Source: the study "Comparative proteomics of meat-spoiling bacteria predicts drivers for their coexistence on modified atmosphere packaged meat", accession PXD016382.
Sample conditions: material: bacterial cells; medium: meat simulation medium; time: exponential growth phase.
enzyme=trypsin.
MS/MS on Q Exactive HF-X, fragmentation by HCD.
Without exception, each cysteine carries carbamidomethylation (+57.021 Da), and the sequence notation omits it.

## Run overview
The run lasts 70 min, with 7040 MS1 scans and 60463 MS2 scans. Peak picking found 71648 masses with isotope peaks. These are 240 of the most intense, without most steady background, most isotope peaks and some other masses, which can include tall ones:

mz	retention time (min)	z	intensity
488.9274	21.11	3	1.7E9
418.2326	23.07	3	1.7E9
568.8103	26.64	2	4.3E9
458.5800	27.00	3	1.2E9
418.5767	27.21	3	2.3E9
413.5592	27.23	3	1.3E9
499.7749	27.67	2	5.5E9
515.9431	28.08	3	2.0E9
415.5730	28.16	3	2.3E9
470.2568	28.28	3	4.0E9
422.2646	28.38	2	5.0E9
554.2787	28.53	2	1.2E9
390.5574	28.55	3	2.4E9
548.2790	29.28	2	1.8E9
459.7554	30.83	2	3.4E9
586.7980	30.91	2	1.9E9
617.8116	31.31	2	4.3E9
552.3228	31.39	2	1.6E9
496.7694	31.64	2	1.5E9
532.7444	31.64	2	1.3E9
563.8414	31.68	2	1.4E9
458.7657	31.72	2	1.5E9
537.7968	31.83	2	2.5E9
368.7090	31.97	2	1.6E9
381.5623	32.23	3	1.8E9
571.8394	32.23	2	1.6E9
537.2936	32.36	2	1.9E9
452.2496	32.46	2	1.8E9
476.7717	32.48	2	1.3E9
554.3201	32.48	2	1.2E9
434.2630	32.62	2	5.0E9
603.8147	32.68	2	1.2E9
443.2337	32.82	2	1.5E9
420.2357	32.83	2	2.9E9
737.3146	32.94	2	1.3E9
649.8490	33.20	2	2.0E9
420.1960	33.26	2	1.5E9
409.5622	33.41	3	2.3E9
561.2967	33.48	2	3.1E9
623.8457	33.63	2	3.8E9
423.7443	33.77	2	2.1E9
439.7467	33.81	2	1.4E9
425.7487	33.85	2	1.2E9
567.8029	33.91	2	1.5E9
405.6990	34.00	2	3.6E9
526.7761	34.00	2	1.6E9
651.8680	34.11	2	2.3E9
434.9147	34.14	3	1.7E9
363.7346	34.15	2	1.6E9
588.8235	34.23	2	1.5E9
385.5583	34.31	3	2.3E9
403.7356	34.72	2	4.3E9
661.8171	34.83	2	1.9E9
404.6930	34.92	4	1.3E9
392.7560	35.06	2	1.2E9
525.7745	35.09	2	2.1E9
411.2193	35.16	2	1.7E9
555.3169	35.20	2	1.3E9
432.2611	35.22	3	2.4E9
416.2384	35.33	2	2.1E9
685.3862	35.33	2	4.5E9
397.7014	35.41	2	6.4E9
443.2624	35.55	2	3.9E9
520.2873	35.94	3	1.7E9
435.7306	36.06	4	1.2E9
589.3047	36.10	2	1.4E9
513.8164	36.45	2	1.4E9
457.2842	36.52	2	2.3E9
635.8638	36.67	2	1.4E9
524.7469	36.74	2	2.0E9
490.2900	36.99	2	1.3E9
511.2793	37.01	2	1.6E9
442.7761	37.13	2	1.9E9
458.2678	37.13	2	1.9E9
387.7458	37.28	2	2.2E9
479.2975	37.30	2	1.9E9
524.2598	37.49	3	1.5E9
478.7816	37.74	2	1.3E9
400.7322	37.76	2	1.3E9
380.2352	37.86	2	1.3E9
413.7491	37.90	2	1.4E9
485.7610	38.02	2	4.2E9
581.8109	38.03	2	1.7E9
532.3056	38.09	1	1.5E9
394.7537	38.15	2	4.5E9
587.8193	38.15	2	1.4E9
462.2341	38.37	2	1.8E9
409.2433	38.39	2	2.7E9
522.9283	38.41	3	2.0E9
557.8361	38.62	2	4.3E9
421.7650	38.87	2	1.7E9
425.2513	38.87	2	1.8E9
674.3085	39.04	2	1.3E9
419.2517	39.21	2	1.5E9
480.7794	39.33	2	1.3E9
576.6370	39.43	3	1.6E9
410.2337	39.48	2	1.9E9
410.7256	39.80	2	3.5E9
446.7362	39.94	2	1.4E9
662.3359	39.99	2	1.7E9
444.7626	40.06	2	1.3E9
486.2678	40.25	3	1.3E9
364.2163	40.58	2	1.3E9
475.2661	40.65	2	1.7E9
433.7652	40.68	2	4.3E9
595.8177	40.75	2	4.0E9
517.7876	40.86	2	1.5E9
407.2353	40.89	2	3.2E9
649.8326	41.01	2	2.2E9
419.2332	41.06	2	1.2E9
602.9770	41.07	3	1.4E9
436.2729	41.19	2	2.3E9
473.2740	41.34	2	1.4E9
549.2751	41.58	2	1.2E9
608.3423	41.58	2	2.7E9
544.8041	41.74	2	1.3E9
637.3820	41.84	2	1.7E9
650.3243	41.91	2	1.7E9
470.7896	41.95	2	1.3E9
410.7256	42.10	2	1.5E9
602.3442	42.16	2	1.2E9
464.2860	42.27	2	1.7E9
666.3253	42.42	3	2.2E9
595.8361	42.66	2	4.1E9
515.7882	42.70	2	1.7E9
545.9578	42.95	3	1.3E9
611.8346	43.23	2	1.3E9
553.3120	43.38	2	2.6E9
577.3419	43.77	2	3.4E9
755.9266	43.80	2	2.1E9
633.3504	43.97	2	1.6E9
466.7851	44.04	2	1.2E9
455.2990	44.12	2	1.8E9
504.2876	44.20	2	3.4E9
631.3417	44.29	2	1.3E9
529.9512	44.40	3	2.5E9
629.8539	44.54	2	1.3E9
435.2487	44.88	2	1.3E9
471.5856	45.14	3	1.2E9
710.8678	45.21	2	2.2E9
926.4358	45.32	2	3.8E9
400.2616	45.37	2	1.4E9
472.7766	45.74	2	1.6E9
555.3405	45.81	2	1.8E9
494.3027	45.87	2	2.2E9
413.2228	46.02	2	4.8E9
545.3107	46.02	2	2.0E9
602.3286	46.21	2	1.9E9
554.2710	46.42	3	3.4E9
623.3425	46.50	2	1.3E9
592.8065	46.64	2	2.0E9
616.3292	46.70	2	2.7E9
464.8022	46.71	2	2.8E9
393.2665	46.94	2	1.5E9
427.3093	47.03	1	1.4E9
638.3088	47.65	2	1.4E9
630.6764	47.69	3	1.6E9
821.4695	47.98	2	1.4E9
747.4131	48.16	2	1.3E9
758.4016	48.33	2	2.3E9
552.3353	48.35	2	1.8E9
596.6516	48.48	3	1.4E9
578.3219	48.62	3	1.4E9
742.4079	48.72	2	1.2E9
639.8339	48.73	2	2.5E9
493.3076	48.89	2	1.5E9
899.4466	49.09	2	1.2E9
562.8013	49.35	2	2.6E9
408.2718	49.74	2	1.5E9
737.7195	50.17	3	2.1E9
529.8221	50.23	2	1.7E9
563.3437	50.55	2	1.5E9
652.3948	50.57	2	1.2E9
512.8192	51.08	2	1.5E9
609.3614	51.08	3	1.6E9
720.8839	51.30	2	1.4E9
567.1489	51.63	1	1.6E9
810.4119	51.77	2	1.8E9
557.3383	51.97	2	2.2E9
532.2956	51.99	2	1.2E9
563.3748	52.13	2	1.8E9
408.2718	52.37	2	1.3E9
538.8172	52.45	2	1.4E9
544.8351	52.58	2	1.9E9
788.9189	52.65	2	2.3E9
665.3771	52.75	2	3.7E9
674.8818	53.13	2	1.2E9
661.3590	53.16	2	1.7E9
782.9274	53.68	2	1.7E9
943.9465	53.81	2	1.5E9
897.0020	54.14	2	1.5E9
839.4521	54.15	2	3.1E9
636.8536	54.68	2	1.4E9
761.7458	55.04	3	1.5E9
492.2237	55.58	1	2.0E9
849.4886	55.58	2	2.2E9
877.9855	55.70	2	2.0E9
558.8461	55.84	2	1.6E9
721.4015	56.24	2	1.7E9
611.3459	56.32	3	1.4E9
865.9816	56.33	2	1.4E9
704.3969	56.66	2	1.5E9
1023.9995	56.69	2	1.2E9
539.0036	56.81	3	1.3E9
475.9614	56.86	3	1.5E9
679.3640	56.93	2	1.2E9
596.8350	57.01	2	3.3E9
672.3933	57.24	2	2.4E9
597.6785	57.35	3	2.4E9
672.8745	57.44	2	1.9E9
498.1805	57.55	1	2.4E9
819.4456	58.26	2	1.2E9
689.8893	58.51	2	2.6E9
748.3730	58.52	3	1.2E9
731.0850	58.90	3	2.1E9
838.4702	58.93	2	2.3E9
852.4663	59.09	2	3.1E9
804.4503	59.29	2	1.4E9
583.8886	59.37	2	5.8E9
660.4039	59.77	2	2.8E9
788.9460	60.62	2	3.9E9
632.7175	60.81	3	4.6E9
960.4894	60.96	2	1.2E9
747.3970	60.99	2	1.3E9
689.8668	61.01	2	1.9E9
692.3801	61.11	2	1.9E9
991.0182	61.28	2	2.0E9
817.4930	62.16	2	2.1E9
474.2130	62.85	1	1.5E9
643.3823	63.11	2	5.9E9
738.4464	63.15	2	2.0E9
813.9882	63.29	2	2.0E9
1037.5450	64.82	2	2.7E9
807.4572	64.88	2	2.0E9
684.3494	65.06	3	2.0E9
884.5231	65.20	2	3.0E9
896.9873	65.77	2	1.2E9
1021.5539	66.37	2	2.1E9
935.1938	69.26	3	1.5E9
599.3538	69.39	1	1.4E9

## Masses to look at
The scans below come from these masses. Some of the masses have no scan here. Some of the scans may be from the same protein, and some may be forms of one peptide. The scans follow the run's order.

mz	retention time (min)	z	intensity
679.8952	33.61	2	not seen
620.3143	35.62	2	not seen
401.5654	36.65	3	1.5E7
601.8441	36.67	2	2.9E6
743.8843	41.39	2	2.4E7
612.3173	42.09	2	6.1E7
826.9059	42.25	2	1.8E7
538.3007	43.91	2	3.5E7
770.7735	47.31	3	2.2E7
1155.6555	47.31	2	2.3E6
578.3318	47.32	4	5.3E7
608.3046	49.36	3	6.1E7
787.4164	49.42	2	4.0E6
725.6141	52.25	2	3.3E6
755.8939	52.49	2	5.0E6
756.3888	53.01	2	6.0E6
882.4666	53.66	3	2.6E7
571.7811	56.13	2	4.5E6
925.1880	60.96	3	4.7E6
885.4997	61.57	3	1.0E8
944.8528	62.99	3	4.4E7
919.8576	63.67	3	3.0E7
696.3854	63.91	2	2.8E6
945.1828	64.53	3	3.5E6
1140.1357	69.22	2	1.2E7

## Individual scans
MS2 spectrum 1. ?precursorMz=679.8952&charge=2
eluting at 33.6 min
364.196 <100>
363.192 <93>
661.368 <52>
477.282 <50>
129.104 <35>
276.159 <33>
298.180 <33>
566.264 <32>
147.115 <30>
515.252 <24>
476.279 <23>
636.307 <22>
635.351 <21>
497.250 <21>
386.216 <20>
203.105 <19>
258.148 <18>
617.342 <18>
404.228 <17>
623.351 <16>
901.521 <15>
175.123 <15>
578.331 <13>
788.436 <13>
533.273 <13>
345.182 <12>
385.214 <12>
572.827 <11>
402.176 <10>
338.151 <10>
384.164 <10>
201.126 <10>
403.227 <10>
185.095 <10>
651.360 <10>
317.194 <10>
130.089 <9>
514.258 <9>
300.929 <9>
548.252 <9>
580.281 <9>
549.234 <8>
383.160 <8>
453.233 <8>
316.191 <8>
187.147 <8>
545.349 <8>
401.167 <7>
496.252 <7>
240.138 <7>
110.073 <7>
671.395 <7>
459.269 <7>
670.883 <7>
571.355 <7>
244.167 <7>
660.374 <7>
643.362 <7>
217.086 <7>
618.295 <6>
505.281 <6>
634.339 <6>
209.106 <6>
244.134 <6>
Fragment ions: {"175.123": "y1", "187.147": "a2", "545.349": "y4", "571.355": "b5", "572.827": "y9 2+", "623.351": "y10 2+", "660.374": "y5", "670.883": "prec-H2O 2+", "788.436": "y6", "901.521": "y7"}
Sequence: ITDKLQDELKR - 0.90

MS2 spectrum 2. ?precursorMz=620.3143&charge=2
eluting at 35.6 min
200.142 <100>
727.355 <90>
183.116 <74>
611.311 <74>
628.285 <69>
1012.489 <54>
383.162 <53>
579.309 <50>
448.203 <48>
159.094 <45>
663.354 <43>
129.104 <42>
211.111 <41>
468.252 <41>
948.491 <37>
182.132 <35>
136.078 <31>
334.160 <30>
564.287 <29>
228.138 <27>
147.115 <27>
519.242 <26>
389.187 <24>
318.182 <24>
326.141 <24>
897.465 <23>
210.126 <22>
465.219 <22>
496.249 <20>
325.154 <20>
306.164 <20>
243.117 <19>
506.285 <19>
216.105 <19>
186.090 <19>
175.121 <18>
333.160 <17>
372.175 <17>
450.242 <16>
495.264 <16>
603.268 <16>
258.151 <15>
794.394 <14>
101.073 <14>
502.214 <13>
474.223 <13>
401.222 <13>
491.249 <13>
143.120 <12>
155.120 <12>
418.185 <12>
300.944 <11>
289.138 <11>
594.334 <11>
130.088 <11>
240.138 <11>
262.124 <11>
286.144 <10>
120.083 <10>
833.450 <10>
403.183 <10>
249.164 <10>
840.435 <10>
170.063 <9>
Fragment ions: {"101.073": "a1", "129.104": "y1-H2O", "130.088": "y1-NH3", "136.078": "Y immonium", "147.115": "y1", "200.142": "a2", "210.126": "b2-H2O", "211.111": "b2-NH3", "228.138": "b2", "286.144": "int(DGI)", "318.182": "y3", "325.154": "b3-H2O", "326.141": "b3-NH3", "383.162": "b4-NH3", "401.222": "y4-CH4SO", "465.219": "y4", "495.264": "b5-H2O", "496.249": "b5-NH3", "564.287": "y5-CH4SO", "594.334": "b6-H2O", "611.311": "prec-H2O 2+", "628.285": "y5", "663.354": "y6-CH4SO", "727.355": "y6", "840.435": "y7", "897.465": "y8", "948.491": "y9-CH4SO", "1012.489": "y9"}
Sequence: QVDGIVYM(ox)GNK - 0.99

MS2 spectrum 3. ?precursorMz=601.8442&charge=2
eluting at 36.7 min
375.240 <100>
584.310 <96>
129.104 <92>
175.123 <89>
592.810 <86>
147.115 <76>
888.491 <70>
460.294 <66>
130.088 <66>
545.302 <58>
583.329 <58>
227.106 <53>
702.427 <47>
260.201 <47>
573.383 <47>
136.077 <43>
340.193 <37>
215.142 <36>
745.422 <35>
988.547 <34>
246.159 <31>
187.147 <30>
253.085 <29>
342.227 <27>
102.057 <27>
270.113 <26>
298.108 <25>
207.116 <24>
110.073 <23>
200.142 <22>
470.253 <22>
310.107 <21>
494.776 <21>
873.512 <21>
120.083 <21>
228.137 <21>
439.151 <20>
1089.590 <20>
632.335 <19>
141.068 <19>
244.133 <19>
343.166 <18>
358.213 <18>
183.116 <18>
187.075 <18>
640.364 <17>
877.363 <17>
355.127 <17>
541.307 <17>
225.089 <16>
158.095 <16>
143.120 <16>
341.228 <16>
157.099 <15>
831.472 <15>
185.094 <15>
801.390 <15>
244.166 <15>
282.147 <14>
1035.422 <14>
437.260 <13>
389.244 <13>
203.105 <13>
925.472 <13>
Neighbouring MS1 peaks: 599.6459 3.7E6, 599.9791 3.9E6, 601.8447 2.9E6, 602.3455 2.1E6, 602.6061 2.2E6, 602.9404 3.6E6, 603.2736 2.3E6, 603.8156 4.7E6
Relative to scan 1, the neutral mass is about 156.10 Da lighter. Moved by the same mass, divided by the ion's charge: scan 1's y4 to 389.244 (y3 here), y6 to 632.335 (y5 here), y7 to 745.422 (y6 here), y9 2+ to 494.776 (y8 2+ here), y10 2+ to 545.302 (y9 2+ here).
Fragment ions: {"102.057": "E immonium", "129.104": "y1-H2O", "130.088": "y1-NH3", "147.115": "y1", "187.147": "a2", "215.142": "b2", "260.201": "y2", "389.244": "y3", "437.260": "y7 2+", "494.776": "y8 2+", "545.302": "y9 2+", "632.335": "y5", "745.422": "y6", "873.512": "y7", "925.472": "b8-H2O", "988.547": "y8", "1089.590": "y9"}
Sequence: ITDKLQDELK - 0.99

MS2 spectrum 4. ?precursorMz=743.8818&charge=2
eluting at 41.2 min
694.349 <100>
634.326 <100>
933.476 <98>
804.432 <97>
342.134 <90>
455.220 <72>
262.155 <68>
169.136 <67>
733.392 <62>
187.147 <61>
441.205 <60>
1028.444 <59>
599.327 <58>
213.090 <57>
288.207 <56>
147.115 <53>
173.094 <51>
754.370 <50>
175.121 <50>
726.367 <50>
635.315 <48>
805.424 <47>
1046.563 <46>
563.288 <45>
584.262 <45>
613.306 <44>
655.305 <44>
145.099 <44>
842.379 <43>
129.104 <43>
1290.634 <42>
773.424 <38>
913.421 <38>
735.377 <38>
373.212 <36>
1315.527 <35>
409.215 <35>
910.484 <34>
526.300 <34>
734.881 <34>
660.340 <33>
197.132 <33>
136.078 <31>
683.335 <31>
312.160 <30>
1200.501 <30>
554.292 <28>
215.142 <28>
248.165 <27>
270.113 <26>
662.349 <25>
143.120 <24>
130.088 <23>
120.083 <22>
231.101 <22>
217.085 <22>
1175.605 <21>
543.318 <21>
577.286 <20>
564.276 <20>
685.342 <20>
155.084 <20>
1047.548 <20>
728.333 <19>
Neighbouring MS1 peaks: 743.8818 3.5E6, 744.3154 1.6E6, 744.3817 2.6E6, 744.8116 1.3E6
Fragment ions: {"129.104": "y1-H2O", "130.088": "y1-NH3", "147.115": "y1", "169.136": "a2", "197.132": "b2", "248.165": "y2", "312.160": "b3", "342.134": "int(PDE)", "441.205": "b4", "455.220": "int(PDEL)", "554.292": "b5", "563.288": "y5", "584.262": "int(PDELE)", "634.326": "y6", "655.305": "int(PDELEA)", "683.335": "b6", "685.342": "y13-H2O 2+", "694.349": "y13 2+", "733.392": "y7", "734.881": "prec-H2O 2+", "735.377": "prec-NH3 2+", "754.370": "b7", "804.432": "y8", "933.476": "y9", "1046.563": "y10", "1175.605": "y11", "1290.634": "y12"}
Sequence: VPDELEAVASNNTK - 0.99

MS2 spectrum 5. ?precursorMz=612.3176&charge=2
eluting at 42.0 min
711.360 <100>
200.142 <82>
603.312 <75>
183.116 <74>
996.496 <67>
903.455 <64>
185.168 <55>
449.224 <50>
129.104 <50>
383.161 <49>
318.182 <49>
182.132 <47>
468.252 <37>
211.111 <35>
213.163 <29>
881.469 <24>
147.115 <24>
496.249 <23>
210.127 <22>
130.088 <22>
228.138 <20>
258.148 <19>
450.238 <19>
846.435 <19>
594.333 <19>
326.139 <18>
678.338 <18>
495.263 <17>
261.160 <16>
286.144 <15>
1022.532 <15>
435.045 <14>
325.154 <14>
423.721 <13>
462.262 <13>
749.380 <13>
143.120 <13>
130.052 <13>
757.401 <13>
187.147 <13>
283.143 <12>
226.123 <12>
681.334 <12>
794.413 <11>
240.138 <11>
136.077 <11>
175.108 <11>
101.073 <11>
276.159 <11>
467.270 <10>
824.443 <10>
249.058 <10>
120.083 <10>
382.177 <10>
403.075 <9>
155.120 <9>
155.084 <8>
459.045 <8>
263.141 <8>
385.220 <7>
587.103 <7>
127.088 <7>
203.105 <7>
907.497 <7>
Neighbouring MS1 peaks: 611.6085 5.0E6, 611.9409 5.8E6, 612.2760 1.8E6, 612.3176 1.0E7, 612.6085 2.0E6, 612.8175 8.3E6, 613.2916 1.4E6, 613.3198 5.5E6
Relative to scan 2, this peptide measures about 15.99 Da lighter. Shared peaks include that scan's b2, y1 and y3. Moved by the same mass: that scan's y4 to 449.224, y6 to 711.360, y7 to 824.443, y8 to 881.469, y9 to 996.496.
Fragment ions: {"101.073": "a1", "129.104": "y1-H2O", "130.088": "y1-NH3", "136.077": "Y immonium", "147.115": "y1", "185.168": "int(IV-CO)", "200.142": "a2", "210.127": "b2-H2O", "211.111": "b2-NH3", "213.163": "int(IV)", "228.138": "b2", "261.160": "y2", "263.141": "int(VY)", "286.144": "int(DGI)", "318.182": "y3", "325.154": "b3-H2O", "326.139": "b3-NH3", "382.177": "b4-H2O", "383.161": "b4-NH3", "449.224": "y4", "495.263": "b5-H2O", "496.249": "b5-NH3", "594.333": "b6-H2O", "603.312": "prec-H2O 2+", "711.360": "y6", "757.401": "b7-H2O", "824.443": "y7", "881.469": "y8", "996.496": "y9"}
Sequence: QVDGIVYMGNK - 0.99
Further peaks fit a co-eluting peptide: TTDLLNQYEK (2+, m/z 612.82): b2 203.105, y2 276.159, y5 681.334, y6 794.413, y7 907.497, y8 1022.532

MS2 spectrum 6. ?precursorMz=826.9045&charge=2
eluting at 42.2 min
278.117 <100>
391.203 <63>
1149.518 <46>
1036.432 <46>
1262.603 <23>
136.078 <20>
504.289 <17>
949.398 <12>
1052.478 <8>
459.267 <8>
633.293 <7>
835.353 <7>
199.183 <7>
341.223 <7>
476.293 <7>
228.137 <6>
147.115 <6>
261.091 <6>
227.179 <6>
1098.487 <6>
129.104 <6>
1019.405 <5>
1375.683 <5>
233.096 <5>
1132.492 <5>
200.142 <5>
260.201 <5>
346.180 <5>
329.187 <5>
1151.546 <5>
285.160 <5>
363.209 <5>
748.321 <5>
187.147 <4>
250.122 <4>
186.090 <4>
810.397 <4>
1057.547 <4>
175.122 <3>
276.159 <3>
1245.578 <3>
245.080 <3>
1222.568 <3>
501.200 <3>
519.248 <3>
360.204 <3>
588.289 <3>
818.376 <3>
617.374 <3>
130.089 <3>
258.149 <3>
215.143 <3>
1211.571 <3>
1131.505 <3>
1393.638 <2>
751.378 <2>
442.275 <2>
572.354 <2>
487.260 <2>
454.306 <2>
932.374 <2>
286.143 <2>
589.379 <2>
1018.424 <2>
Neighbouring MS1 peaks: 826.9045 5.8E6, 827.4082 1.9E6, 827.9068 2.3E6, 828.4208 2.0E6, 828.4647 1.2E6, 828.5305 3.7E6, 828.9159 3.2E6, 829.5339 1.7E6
Fragment ions: {"129.104": "y1-H2O", "130.089": "y1-NH3", "136.078": "Y immonium", "147.115": "y1", "199.183": "int(II-CO)", "200.142": "int(NI-CO)", "227.179": "int(II)", "228.137": "int(NI)", "250.122": "a2", "258.149": "y2-H2O", "261.091": "b2-NH3", "276.159": "y2", "278.117": "b2", "341.223": "int(NII)", "363.209": "a3", "391.203": "b3", "454.306": "int(NIIL)", "476.293": "a4", "487.260": "b4-NH3", "504.289": "b4", "519.248": "y4", "589.379": "a5", "617.374": "b5", "633.293": "y5", "748.321": "y6", "835.353": "y7", "932.374": "y8-NH3", "949.398": "y8", "1018.424": "y9-H2O", "1019.405": "y9-NH3", "1036.432": "y9", "1131.505": "y10-H2O", "1132.492": "y10-NH3", "1149.518": "y10", "1245.578": "y11-NH3", "1262.603": "y11", "1375.683": "y12"}
Sequence: YNIILSNSDNNEEK - 0.99

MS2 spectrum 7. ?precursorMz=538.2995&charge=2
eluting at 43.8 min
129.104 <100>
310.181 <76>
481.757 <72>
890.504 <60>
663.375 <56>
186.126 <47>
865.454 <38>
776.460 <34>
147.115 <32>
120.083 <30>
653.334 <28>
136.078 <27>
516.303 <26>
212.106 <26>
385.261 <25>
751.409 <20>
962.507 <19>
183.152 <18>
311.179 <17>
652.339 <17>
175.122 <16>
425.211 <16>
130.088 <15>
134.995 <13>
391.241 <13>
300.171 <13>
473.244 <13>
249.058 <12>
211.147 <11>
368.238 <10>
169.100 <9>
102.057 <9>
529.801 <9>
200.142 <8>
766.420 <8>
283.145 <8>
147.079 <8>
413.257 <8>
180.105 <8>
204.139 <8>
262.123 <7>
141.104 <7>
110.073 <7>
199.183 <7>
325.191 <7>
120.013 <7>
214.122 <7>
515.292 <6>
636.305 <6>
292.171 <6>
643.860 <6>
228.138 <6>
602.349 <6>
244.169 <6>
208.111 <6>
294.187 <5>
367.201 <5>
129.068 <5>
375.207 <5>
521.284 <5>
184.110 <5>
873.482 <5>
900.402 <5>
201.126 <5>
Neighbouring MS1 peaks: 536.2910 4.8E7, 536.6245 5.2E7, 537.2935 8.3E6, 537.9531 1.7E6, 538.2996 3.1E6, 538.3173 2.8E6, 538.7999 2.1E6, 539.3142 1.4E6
Fragment ions: {"129.104": "y1-H2O", "130.088": "y1-NH3", "136.078": "Y immonium", "147.115": "y1", "183.152": "a2", "211.147": "b2", "292.171": "y2-H2O", "310.181": "y2", "325.191": "b3", "367.201": "y6-H2O 2+", "425.211": "y3", "473.244": "y8-NH3 2+", "481.757": "y8 2+", "521.284": "b5-NH3", "652.339": "y5", "653.334": "int(PNVNID)", "751.409": "y6", "766.420": "b7", "865.454": "y7", "962.507": "y8"}
Sequence: LPNVNIDYK - 0.99

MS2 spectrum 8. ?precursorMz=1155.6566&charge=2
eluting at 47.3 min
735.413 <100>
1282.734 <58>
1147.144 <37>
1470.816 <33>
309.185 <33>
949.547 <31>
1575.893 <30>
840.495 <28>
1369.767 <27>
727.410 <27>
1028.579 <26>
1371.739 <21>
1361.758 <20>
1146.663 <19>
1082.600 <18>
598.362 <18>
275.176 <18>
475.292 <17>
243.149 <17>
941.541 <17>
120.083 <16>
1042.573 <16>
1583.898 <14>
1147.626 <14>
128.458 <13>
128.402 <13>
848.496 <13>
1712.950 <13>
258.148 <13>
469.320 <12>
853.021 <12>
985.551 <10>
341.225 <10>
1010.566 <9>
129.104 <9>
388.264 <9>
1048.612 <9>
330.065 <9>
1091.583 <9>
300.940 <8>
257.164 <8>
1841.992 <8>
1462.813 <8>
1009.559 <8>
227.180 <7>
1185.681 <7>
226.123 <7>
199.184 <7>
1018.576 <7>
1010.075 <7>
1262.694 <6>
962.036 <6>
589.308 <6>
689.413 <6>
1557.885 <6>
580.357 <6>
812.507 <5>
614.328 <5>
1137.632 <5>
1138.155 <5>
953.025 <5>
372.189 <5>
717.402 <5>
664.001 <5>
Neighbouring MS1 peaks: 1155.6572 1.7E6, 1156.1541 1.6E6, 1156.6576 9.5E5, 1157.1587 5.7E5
Fragment ions: {"129.104": "y1-H2O", "199.184": "a2", "227.180": "b2", "243.149": "int(NK)", "257.164": "y2-H2O", "258.148": "y2-NH3", "275.176": "y2", "341.225": "b3", "388.264": "y3", "469.320": "b4", "475.292": "y4", "580.357": "b5-H2O", "589.308": "int(PYSIQ)", "598.362": "b5", "717.402": "y6-H2O", "727.410": "b6", "735.413": "y6", "840.495": "b7", "848.496": "y7", "941.541": "b8", "949.547": "y8", "953.025": "b17-H2O 2+", "962.036": "b17 2+", "985.551": "y17 2+", "1009.559": "b18-H2O 2+", "1010.566": "b9-H2O", "1018.576": "b18 2+", "1028.579": "b9", "1042.573": "y18 2+", "1048.612": "y9", "1082.600": "b19 2+", "1146.663": "prec-H2O 2+", "1147.144": "prec-NH3 2+", "1185.681": "y10", "1262.694": "b11", "1282.734": "y11", "1361.758": "b12", "1369.767": "y12", "1462.813": "b13", "1470.816": "y13", "1557.885": "b14-H2O", "1575.893": "b14", "1583.898": "y14", "1712.950": "y15", "1841.992": "y16"}
Sequence: LLNKEEITSPHVTLPYSIQK - 0.99

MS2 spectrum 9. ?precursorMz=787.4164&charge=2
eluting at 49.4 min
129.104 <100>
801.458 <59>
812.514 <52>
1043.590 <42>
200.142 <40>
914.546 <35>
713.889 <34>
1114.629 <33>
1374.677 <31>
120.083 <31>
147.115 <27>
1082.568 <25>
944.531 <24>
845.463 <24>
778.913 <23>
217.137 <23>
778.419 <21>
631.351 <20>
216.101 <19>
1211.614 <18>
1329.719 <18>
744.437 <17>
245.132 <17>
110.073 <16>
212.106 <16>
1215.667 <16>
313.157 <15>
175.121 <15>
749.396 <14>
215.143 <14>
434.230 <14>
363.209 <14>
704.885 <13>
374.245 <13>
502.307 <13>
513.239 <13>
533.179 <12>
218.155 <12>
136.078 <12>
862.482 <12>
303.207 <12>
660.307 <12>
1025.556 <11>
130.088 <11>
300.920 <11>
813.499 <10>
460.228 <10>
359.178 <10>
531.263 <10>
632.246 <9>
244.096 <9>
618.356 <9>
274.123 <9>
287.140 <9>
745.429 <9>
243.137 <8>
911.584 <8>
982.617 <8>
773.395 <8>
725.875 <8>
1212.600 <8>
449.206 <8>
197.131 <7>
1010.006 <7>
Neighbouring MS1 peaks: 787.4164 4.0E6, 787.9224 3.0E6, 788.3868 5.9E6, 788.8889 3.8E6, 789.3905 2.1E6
Fragment ions: {"129.104": "y1-H2O", "130.088": "y1-NH3", "136.078": "Y immonium", "147.115": "y1", "200.142": "b2", "218.155": "y2", "363.209": "b3", "434.230": "y4", "531.263": "b5-H2O", "618.356": "y6", "749.396": "y7", "845.463": "y8-NH3", "862.482": "y8", "1025.556": "y9", "1082.568": "y10", "1211.614": "y11", "1374.677": "y12"}
Sequence: AKYEGYLMALSEAK - 0.90
Further peaks fit a co-eluting peptide: FPNTAEIGLEQAGVK (2+, m/z 787.43): b2 245.132, y3 303.207, b3 359.178, y4 374.245, b4 460.228, y5 502.307, y6 631.351, b6 660.307, y7 744.437, b7 773.395, y8 801.458, y9 914.546, y10 1043.590, y11 1114.629, y12 1215.667, y13 1329.719

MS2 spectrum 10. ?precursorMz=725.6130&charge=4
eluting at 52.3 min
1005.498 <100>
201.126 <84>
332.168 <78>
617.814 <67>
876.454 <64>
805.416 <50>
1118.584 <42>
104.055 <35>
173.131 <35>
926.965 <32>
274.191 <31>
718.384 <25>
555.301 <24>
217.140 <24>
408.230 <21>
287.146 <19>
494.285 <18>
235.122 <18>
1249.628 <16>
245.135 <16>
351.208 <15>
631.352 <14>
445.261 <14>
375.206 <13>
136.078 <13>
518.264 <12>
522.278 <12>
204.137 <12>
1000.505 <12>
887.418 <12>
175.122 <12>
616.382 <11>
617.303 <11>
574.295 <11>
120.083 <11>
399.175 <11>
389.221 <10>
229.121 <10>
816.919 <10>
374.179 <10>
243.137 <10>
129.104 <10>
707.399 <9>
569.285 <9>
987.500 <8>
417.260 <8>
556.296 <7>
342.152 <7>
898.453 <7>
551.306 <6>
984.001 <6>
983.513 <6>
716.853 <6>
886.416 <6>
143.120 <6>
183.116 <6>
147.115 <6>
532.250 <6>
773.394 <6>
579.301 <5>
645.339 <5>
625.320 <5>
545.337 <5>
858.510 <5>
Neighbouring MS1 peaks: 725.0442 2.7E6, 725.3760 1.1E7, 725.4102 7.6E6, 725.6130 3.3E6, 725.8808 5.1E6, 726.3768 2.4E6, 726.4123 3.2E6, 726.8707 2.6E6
Fragment ions: {"104.055": "M immonium", "129.104": "y1-H2O", "136.078": "Y immonium", "147.115": "y1", "201.126": "a2", "229.121": "b2", "332.168": "a3", "342.152": "b3-H2O", "399.175": "b4-H2O", "707.399": "y6-H2O", "716.853": "y12 2+", "773.394": "y13 2+", "816.919": "y14 2+", "898.453": "y15 2+", "926.965": "y16 2+", "983.513": "y17 2+"}
Sequence: EVMGMGLNTLGYSLNDVNHQHLQEAK as its M+1 isotope - 0.85 or EVMGMGLN(deam)TLGYSLNDVNHQHLQEAK - 0.05

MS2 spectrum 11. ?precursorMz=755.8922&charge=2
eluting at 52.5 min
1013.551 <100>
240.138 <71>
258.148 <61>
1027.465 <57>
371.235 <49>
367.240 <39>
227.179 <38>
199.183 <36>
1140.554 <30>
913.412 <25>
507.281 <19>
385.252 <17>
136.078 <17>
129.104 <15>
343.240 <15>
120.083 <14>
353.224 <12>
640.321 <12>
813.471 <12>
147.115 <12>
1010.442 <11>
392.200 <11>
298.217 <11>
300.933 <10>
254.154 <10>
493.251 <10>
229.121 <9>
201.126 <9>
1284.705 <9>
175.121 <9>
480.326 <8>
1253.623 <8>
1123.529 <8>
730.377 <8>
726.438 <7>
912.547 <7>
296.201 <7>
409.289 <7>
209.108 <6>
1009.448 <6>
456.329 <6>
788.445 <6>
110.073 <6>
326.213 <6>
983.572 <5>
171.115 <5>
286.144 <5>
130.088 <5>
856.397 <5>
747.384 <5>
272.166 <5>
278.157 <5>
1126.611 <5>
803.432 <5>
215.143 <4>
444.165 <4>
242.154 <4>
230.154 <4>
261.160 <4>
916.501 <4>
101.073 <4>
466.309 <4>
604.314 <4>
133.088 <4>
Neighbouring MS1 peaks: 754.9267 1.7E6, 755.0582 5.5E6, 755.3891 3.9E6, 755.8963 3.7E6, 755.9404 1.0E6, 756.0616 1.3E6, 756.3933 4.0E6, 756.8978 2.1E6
Fragment ions: {"120.083": "F immonium", "129.104": "y1-H2O", "130.088": "y1-NH3", "147.115": "y1", "201.126": "int(SI)", "230.154": "a3", "240.138": "b3-H2O", "258.148": "b3", "278.157": "y2", "343.240": "a4", "353.224": "b4-H2O", "371.235": "b4", "392.200": "y3", "466.309": "b5-H2O", "493.251": "y4", "640.321": "y5", "747.384": "prec-NH3 2+", "856.397": "y7", "1009.448": "y9-H2O", "1010.442": "y9-NH3", "1027.465": "y9", "1123.529": "y10-NH3", "1140.554": "y10"}
Sequence: GSILINGTDFTNMK - 0.99
Further peaks fit a co-eluting peptide: LIASIPQALAQTER (2+, m/z 755.94): y1 175.121, b2 227.179, b3 298.217, b4 385.252, y5 604.314, y8 916.501, y9 1013.551, y12 1284.705

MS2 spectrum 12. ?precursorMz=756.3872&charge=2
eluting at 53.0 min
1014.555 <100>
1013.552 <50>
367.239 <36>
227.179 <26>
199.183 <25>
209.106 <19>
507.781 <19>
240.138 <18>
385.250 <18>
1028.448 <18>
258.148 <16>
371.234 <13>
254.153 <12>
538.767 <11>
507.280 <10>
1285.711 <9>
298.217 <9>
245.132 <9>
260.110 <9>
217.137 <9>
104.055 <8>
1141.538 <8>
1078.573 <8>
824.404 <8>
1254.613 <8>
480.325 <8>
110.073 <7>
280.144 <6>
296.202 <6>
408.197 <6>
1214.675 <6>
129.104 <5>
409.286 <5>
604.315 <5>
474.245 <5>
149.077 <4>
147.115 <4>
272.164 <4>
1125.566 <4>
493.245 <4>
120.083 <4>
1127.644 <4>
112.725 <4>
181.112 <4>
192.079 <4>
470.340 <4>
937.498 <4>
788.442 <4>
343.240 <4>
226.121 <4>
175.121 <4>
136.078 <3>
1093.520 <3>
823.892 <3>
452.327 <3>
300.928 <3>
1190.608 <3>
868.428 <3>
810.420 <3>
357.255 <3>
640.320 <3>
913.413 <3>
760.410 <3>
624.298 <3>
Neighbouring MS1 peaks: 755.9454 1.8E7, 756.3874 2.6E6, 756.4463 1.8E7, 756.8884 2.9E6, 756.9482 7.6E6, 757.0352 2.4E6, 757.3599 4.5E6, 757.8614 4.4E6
Against scan 11, this peptide measures about 0.99 Da heavier. The peaks in common include scan 11's b3, b4, y1, y4 and y5. Moved by the same mass: that scan's y9 to 1028.448, y10 to 1141.538.
Fragment ions: {"104.055": "M immonium", "120.083": "F immonium", "129.104": "y1-H2O", "147.115": "y1", "240.138": "b3-H2O", "258.148": "b3", "343.240": "a4", "371.234": "b4", "493.245": "y4", "640.320": "y5", "913.413": "y8", "1028.448": "y9", "1141.538": "y10", "1254.613": "y11"}
Sequence: GSILIN(deam)GTDFTNMK - 0.99

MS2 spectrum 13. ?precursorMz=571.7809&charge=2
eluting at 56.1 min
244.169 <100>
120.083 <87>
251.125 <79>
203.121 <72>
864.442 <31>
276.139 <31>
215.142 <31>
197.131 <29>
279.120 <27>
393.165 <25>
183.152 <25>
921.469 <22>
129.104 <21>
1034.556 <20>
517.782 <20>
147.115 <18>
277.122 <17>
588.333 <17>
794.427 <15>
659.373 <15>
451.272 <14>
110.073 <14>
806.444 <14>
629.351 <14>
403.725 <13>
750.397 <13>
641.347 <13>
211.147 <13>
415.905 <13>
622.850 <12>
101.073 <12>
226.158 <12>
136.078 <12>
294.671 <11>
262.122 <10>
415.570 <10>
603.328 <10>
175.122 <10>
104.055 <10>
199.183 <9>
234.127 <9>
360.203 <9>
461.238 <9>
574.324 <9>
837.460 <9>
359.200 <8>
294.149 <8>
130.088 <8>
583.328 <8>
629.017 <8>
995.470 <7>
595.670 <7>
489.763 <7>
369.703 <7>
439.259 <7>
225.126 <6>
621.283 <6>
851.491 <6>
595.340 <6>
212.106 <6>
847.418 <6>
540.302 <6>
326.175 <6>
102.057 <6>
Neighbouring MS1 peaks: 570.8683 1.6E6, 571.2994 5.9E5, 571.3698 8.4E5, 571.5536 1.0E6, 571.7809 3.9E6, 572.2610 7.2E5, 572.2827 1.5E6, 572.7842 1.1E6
Fragment ions: {"104.055": "M immonium", "120.083": "F immonium", "129.104": "y1-H2O", "130.088": "y1-NH3", "147.115": "y1", "226.158": "y2-H2O", "244.169": "y2", "251.125": "a2", "279.120": "b2", "326.175": "int(LDP)", "359.200": "y3", "393.165": "b3", "603.328": "y5", "750.397": "y6", "847.418": "y7-NH3", "864.442": "y7"}
Sequence: FMNFMLDPK - 0.99

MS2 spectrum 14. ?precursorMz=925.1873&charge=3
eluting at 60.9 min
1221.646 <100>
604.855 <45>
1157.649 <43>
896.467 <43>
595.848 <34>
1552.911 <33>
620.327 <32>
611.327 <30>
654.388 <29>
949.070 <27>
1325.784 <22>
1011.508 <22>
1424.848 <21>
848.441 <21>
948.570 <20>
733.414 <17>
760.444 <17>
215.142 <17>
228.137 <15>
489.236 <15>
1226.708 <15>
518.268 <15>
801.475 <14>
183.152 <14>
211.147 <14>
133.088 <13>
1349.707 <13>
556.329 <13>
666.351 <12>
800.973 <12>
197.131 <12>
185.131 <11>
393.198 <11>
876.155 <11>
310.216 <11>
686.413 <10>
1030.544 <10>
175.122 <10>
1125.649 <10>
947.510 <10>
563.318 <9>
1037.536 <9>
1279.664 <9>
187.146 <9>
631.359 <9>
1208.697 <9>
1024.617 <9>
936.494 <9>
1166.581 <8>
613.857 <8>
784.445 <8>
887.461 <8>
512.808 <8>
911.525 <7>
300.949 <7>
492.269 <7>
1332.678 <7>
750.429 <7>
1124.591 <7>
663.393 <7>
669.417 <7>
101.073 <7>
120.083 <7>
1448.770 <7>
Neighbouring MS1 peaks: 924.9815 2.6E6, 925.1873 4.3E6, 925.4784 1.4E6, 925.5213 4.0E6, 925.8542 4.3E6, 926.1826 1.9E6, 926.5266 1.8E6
Fragment ions: {"101.073": "Q immonium", "175.122": "y1", "183.152": "int(PL-CO)", "187.146": "a2", "197.131": "b2-H2O", "211.147": "int(PL)", "215.142": "b2", "228.137": "int(VQ)", "310.216": "b3-H2O", "393.198": "y3", "492.269": "y4", "512.808": "b9 2+", "556.329": "y6-CH4SO", "604.855": "b11-H2O 2+", "611.327": "y11 2+", "613.857": "b11 2+", "620.327": "y6", "654.388": "b12-H2O 2+", "663.393": "b12 2+", "666.351": "y12-H2O 2+", "669.417": "y7-CH4SO", "686.413": "b6", "733.414": "y7", "784.445": "y8-CH4SO", "848.441": "y8", "911.525": "b8", "947.510": "y9-CH4SO", "1011.508": "y9", "1024.617": "b9", "1124.591": "y10", "1125.649": "b10", "1157.649": "y11-CH4SO", "1208.697": "b11-H2O", "1221.646": "y11", "1226.708": "b11", "1325.784": "b12", "1332.678": "y12-NH3", "1349.707": "y12", "1424.848": "b13", "1448.770": "y13", "1552.911": "b14"}
Sequence: ITLMARPQLTTVVQPLYDIGAVAM(ox)R - 0.99

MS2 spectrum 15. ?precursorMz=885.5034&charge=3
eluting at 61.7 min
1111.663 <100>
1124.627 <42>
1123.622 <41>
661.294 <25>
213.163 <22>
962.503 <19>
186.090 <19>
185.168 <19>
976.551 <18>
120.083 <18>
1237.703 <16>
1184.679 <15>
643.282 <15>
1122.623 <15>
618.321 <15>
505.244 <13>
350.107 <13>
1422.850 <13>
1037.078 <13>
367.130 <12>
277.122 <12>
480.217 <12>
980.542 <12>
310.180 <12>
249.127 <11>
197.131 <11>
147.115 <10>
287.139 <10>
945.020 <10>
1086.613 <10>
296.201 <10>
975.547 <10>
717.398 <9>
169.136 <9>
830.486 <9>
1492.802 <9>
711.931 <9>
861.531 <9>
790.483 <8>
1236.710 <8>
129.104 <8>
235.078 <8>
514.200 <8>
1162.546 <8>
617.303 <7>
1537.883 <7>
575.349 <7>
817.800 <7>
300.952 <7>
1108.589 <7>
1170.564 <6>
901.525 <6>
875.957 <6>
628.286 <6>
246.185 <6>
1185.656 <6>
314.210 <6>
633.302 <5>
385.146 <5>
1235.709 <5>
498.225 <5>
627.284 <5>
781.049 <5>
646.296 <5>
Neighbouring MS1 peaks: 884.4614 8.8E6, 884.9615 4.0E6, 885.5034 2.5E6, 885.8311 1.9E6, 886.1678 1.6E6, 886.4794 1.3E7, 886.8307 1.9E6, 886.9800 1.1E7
Against scan 7, the neutral mass is about 1578.90 Da heavier. Recurring here: scan 7's y1, y2 and y8.
Fragment ions: {"129.104": "y1-H2O", "147.115": "y1", "186.090": "b2", "287.139": "b3", "310.180": "y2", "717.398": "y12 2+", "945.020": "y17 2+", "962.503": "y8", "980.542": "y18 2+", "1037.078": "y19 2+", "1086.613": "y20 2+", "1184.679": "y22 2+"}
Sequence: ANTPVVLAGVLDATEKLPNVNIDYK - 0.90
Further peaks fit a co-eluting peptide: SM(ox)DPTLPLALVIGSEGR (2+, m/z 886.48): b2 235.078, b3 350.107, y5 505.244, b6 661.294, y8 830.486, y9 901.525, y11 1111.663, y14 1422.850, y15 1537.883

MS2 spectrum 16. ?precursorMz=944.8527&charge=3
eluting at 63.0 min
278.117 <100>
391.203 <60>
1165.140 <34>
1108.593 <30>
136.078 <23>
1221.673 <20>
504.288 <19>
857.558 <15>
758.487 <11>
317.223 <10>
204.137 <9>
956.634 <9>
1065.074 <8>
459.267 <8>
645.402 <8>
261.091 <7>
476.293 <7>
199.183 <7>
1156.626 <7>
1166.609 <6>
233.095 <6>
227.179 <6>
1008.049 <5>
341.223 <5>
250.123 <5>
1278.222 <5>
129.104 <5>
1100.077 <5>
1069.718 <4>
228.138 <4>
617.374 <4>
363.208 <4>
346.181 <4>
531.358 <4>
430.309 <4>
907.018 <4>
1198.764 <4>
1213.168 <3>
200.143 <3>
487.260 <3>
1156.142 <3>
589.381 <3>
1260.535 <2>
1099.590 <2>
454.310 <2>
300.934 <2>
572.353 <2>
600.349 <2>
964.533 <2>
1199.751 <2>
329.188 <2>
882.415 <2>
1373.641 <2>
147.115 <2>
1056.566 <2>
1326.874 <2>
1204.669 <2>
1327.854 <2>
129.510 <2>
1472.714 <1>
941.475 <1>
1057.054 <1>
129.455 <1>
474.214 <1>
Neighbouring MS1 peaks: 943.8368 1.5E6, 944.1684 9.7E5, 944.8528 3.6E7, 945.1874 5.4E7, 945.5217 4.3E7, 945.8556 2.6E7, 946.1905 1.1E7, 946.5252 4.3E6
Against scan 6, this peptide measures about 1179.74 Da heavier. The peaks in common include that scan's b2, b3, b4, b5 and y1.
Fragment ions: {"129.104": "y1-H2O", "136.078": "Y immonium", "147.115": "y1", "199.183": "int(II-CO)", "200.143": "int(NI-CO)", "204.137": "y2", "227.179": "int(II)", "228.138": "int(NI)", "250.123": "a2", "261.091": "b2-NH3", "278.117": "b2", "317.223": "y3", "329.188": "int(LNT)", "341.223": "int(NII)", "363.208": "a3", "391.203": "b3", "430.309": "y4", "454.310": "int(NIIL)", "476.293": "a4", "487.260": "b4-NH3", "504.288": "b4", "531.358": "y5", "589.381": "a5", "600.349": "b5-NH3", "617.374": "b5", "645.402": "y6", "758.487": "y7", "857.558": "y8", "882.415": "b15 2+", "907.018": "y16 2+", "956.634": "y9", "964.533": "y17 2+", "1008.049": "y18 2+", "1056.566": "y19-NH3 2+", "1065.074": "y19 2+", "1069.718": "y10", "1099.590": "y20-H2O 2+", "1100.077": "y20-NH3 2+", "1108.593": "y20 2+", "1156.626": "y21-NH3 2+", "1165.140": "y21 2+", "1198.764": "y11", "1213.168": "y22-NH3 2+", "1221.673": "y22 2+", "1278.222": "y23 2+"}
Sequence: YNIILSNSDNNEEKELVVLNTLLGK - 0.99

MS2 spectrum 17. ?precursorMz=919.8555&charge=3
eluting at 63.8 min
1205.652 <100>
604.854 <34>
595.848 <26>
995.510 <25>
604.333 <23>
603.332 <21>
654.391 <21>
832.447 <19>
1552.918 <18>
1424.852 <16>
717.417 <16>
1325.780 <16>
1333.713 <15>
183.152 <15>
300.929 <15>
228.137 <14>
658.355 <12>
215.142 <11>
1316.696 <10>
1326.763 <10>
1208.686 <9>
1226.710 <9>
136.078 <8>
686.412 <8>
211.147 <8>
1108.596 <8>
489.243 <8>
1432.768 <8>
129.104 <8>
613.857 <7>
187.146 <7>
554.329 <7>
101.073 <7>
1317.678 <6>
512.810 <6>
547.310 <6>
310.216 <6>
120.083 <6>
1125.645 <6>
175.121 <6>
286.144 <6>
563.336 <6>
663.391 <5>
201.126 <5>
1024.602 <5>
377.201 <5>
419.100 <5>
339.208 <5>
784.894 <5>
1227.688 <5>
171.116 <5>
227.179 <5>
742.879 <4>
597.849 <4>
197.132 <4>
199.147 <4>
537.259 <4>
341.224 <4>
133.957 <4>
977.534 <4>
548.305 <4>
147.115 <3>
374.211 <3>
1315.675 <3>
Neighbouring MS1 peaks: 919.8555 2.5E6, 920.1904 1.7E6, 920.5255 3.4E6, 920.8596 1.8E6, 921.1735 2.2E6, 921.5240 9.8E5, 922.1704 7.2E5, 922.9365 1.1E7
Relative to scan 14, this peptide measures about 16.00 Da lighter. The peaks in common include that scan's b9 2+, b11, b11 2+, b12, b12 2+, b13, b14 and y1. Moved by the same mass: that scan's y3 to 377.201, y6 to 604.333, y7 to 717.417, y8 to 832.447, y9 to 995.510.
Fragment ions: {"101.073": "Q immonium", "136.078": "Y immonium", "171.116": "int(IG)", "175.121": "y1", "183.152": "int(PL-CO)", "187.146": "a2", "197.132": "b2-H2O", "199.147": "int(VV)", "201.126": "int(TV)", "211.147": "int(PL)", "215.142": "b2", "228.137": "int(VQ)", "286.144": "int(DIG)", "310.216": "b3-H2O", "339.208": "int(PQL)", "341.224": "int(IGAV)", "374.211": "int(PLY)", "377.201": "y3", "489.243": "int(PLYD)", "512.810": "b9 2+", "547.310": "y5", "554.329": "b10-H2O 2+", "563.336": "b10 2+", "603.332": "y11 2+", "604.333": "y6", "604.854": "b11-H2O 2+", "613.857": "b11 2+", "654.391": "b12-H2O 2+", "658.355": "y12-H2O 2+", "663.391": "b12 2+", "686.412": "b6", "717.417": "y7", "832.447": "y8", "995.510": "y9", "1024.602": "b9", "1108.596": "y10", "1205.652": "y11", "1226.710": "b11", "1316.696": "y12-NH3", "1325.780": "b12", "1333.713": "y12", "1424.852": "b13", "1552.918": "b14"}
Sequence: ITLMARPQLTTVVQPLYDIGAVAMR - 0.99

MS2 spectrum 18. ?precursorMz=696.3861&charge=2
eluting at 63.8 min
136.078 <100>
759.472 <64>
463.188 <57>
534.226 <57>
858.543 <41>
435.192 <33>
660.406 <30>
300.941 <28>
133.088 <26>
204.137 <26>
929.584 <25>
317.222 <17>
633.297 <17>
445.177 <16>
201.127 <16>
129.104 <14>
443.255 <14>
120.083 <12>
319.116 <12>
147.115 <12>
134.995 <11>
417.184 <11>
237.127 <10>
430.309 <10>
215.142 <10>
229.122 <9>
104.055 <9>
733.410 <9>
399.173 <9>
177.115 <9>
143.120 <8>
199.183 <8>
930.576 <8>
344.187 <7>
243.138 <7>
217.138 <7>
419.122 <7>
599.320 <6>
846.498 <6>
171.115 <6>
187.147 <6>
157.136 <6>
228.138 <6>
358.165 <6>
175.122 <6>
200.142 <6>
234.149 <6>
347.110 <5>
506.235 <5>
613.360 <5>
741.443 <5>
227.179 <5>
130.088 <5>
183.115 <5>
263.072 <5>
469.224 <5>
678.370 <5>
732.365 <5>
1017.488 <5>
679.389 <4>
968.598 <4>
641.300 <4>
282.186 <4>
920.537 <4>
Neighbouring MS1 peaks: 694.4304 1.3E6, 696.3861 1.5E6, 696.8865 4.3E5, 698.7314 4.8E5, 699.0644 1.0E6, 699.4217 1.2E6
Fragment ions: {"129.104": "y1-H2O", "130.088": "y1-NH3", "136.078": "Y immonium", "143.120": "int(AV-CO)", "147.115": "y1", "171.115": "int(AV)", "183.115": "int(VT-H2O)", "199.183": "int(LI-CO)", "201.127": "int(VT)", "204.137": "y2", "215.142": "int(EL-CO)", "227.179": "int(LI)", "243.138": "int(EL)", "317.222": "y3", "344.187": "int(TEL)", "430.309": "y4", "435.192": "a4", "443.255": "int(VTEL)", "445.177": "b4-H2O", "463.188": "b4", "506.235": "a5", "534.226": "b5", "633.297": "b6", "660.406": "y6", "732.365": "b7", "759.472": "y7", "858.543": "y8", "929.584": "y9"}
Sequence: (pyro)-QSTYAVVTELIGK - 0.99

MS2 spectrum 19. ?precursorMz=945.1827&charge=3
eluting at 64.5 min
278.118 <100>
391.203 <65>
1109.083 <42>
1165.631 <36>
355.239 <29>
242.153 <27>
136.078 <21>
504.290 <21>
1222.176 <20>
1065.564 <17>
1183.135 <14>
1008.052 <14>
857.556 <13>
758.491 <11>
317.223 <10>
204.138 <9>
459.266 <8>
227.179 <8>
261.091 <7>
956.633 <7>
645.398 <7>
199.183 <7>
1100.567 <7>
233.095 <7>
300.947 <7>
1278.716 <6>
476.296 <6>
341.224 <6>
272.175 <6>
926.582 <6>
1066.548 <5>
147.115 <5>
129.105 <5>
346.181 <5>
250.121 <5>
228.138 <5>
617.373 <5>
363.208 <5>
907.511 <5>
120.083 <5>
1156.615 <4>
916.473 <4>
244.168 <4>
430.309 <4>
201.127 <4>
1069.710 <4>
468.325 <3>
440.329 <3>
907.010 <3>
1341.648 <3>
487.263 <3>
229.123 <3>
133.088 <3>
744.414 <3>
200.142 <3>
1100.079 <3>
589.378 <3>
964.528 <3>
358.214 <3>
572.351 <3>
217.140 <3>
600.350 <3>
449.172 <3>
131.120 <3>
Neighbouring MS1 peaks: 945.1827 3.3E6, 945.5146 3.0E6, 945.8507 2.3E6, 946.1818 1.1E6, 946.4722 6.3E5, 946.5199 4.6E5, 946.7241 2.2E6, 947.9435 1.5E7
Compared with scan 16, the neutral mass is about 0.99 Da heavier. Recurring here: that scan's y6, y7, y8, y9, y10, y16 2+, y17 2+ and y18 2+. Shifted by that mass, divided by the ion's charge: that scan's y19 2+ to 1065.564, y20 2+ to 1109.083, y21 2+ to 1165.631, y22 2+ to 1222.176, y23 2+ to 1278.716.
Fragment ions: {"129.105": "y1-H2O", "136.078": "Y immonium", "147.115": "y1", "199.183": "int(II-CO)", "200.142": "int(NI-CO)", "201.127": "int(LS)", "204.138": "y2", "227.179": "int(II)", "228.138": "int(NI)", "250.121": "a2", "261.091": "b2-NH3", "278.118": "b2", "317.223": "y3", "341.224": "int(NII)", "363.208": "a3", "391.203": "b3", "430.309": "y4", "476.296": "a4", "487.263": "b4-NH3", "504.290": "b4", "589.378": "a5", "600.350": "b5-NH3", "617.373": "b5", "645.398": "y6", "758.491": "y7", "857.556": "y8", "907.010": "y16 2+", "907.511": "y16 2+ isotope", "956.633": "y9", "964.528": "y17 2+", "1008.052": "y18 2+", "1065.564": "y19 2+", "1069.710": "y10", "1100.079": "y20-H2O 2+", "1100.567": "y20-NH3 2+", "1109.083": "y20 2+", "1156.615": "y21-H2O 2+", "1165.631": "y21 2+", "1222.176": "y22 2+", "1278.716": "y23 2+"}
Sequence: YNIILSN(deam)SDNNEEKELVVLNTLLGK - 0.90

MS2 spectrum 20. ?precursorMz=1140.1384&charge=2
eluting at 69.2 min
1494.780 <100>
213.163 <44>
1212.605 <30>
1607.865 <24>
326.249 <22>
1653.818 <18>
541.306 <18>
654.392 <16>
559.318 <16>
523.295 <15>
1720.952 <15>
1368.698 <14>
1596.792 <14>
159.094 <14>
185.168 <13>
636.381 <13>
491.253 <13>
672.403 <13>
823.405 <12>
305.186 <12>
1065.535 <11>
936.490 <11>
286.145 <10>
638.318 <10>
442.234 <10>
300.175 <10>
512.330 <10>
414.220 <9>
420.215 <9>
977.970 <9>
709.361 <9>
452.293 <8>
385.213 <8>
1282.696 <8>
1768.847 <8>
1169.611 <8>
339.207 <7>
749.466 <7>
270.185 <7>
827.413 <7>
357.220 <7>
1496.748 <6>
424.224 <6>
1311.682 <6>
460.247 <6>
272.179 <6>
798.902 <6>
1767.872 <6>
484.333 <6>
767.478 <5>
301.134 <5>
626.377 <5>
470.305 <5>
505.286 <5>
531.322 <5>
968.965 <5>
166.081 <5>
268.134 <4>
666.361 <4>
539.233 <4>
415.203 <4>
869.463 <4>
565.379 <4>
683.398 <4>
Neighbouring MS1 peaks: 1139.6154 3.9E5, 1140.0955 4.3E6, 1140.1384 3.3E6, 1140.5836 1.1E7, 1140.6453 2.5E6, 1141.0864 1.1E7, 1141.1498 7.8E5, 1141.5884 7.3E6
Fragment ions: {"270.185": "int(GVI)", "286.145": "b3-H2O", "357.220": "int(TVGV)", "385.213": "b4-H2O", "442.234": "b5-H2O", "460.247": "b5", "531.322": "a6", "541.306": "b6-H2O", "559.318": "b6", "654.392": "b7-H2O", "672.403": "b7", "767.478": "b8-H2O", "869.463": "y7", "1169.611": "y10", "1282.696": "y11", "1494.780": "y13", "1607.865": "y14", "1720.952": "y15"}
Sequence: TTTVGVIIPDISNVFYAELAR - 0.90
Further peaks fit a co-eluting peptide: LVIWNGPMGVFELNAFADGTK (2+, m/z 1140.10): b2 213.163, y3 305.186, b3 326.249, y4 420.215, y5 491.253, b4 512.330, b5 626.377, b6 683.398, y7 709.361, y8 823.405, y9 936.490, y10 1065.535, y11 1212.605, y12 1311.682, y13 1368.698, y15 1596.792, y16 1653.818, y17 1767.872

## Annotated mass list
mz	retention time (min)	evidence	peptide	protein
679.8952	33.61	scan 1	ITDKLQDELKR	ccpA
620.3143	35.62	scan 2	QVDGIVYM(ox)GNK	ccpA
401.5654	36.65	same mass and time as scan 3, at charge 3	ITDKLQDELK	ccpA
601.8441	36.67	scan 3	ITDKLQDELK	ccpA
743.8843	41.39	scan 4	VPDELEAVASNNTK	ccpA
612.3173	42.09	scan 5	QVDGIVYMGNK	ccpA
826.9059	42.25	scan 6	YNIILSNSDNNEEK	ccpA
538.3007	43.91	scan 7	LPNVNIDYK	ccpA
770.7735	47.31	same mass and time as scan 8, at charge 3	LLNKEEITSPHVTLPYSIQK	ccpA
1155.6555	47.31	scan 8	LLNKEEITSPHVTLPYSIQK	ccpA
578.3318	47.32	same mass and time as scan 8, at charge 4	LLNKEEITSPHVTLPYSIQK	ccpA
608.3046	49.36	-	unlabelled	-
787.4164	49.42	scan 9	AKYEGYLMALSEAK	ccpA
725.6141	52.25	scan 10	EVMGMGLNTLGYSLNDVNHQHLQEAK as its M+1 isotope	Spermidine/putrescine ABC transporter substrate-binding protein (A0A1D2LED4)
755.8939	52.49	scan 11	GSILINGTDFTNMK	bceA
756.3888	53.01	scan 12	GSILIN(deam)GTDFTNMK	bceA
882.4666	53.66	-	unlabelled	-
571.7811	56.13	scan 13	FMNFMLDPK	Spermidine/putrescine ABC transporter substrate-binding protein (A0A1D2LED4)
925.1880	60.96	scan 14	ITLMARPQLTTVVQPLYDIGAVAM(ox)R	ccpA
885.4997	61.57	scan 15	ANTPVVLAGVLDATEKLPNVNIDYK	ccpA
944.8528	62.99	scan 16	YNIILSNSDNNEEKELVVLNTLLGK	ccpA
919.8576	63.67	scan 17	ITLMARPQLTTVVQPLYDIGAVAMR	ccpA
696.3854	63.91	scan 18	(pyro)-QSTYAVVTELIGK	ccpA
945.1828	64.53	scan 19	YNIILSN(deam)SDNNEEKELVVLNTLLGK	ccpA
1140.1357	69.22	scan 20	TTTVGVIIPDISNVFYAELAR	ccpA

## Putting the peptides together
- Scans 1, 2, 3, 4, 5, 6, 7, 8, 9, 14, 15, 16, 17, 18, 19 and 20: 13 peptides of Catabolite control protein A (ccpA, A0A1D2KYW2). These scans cover residues 60-80, 91-175, 194-207, 265-303 and 308-327 of its 332 residues.
- Scans 10 and 13: 2 peptides of Spermidine/putrescine ABC transporter substrate-binding protein (CNY62_08515, A0A1D2LED4). These scans cover residues 178-203 and 281-289 of its 357 residues.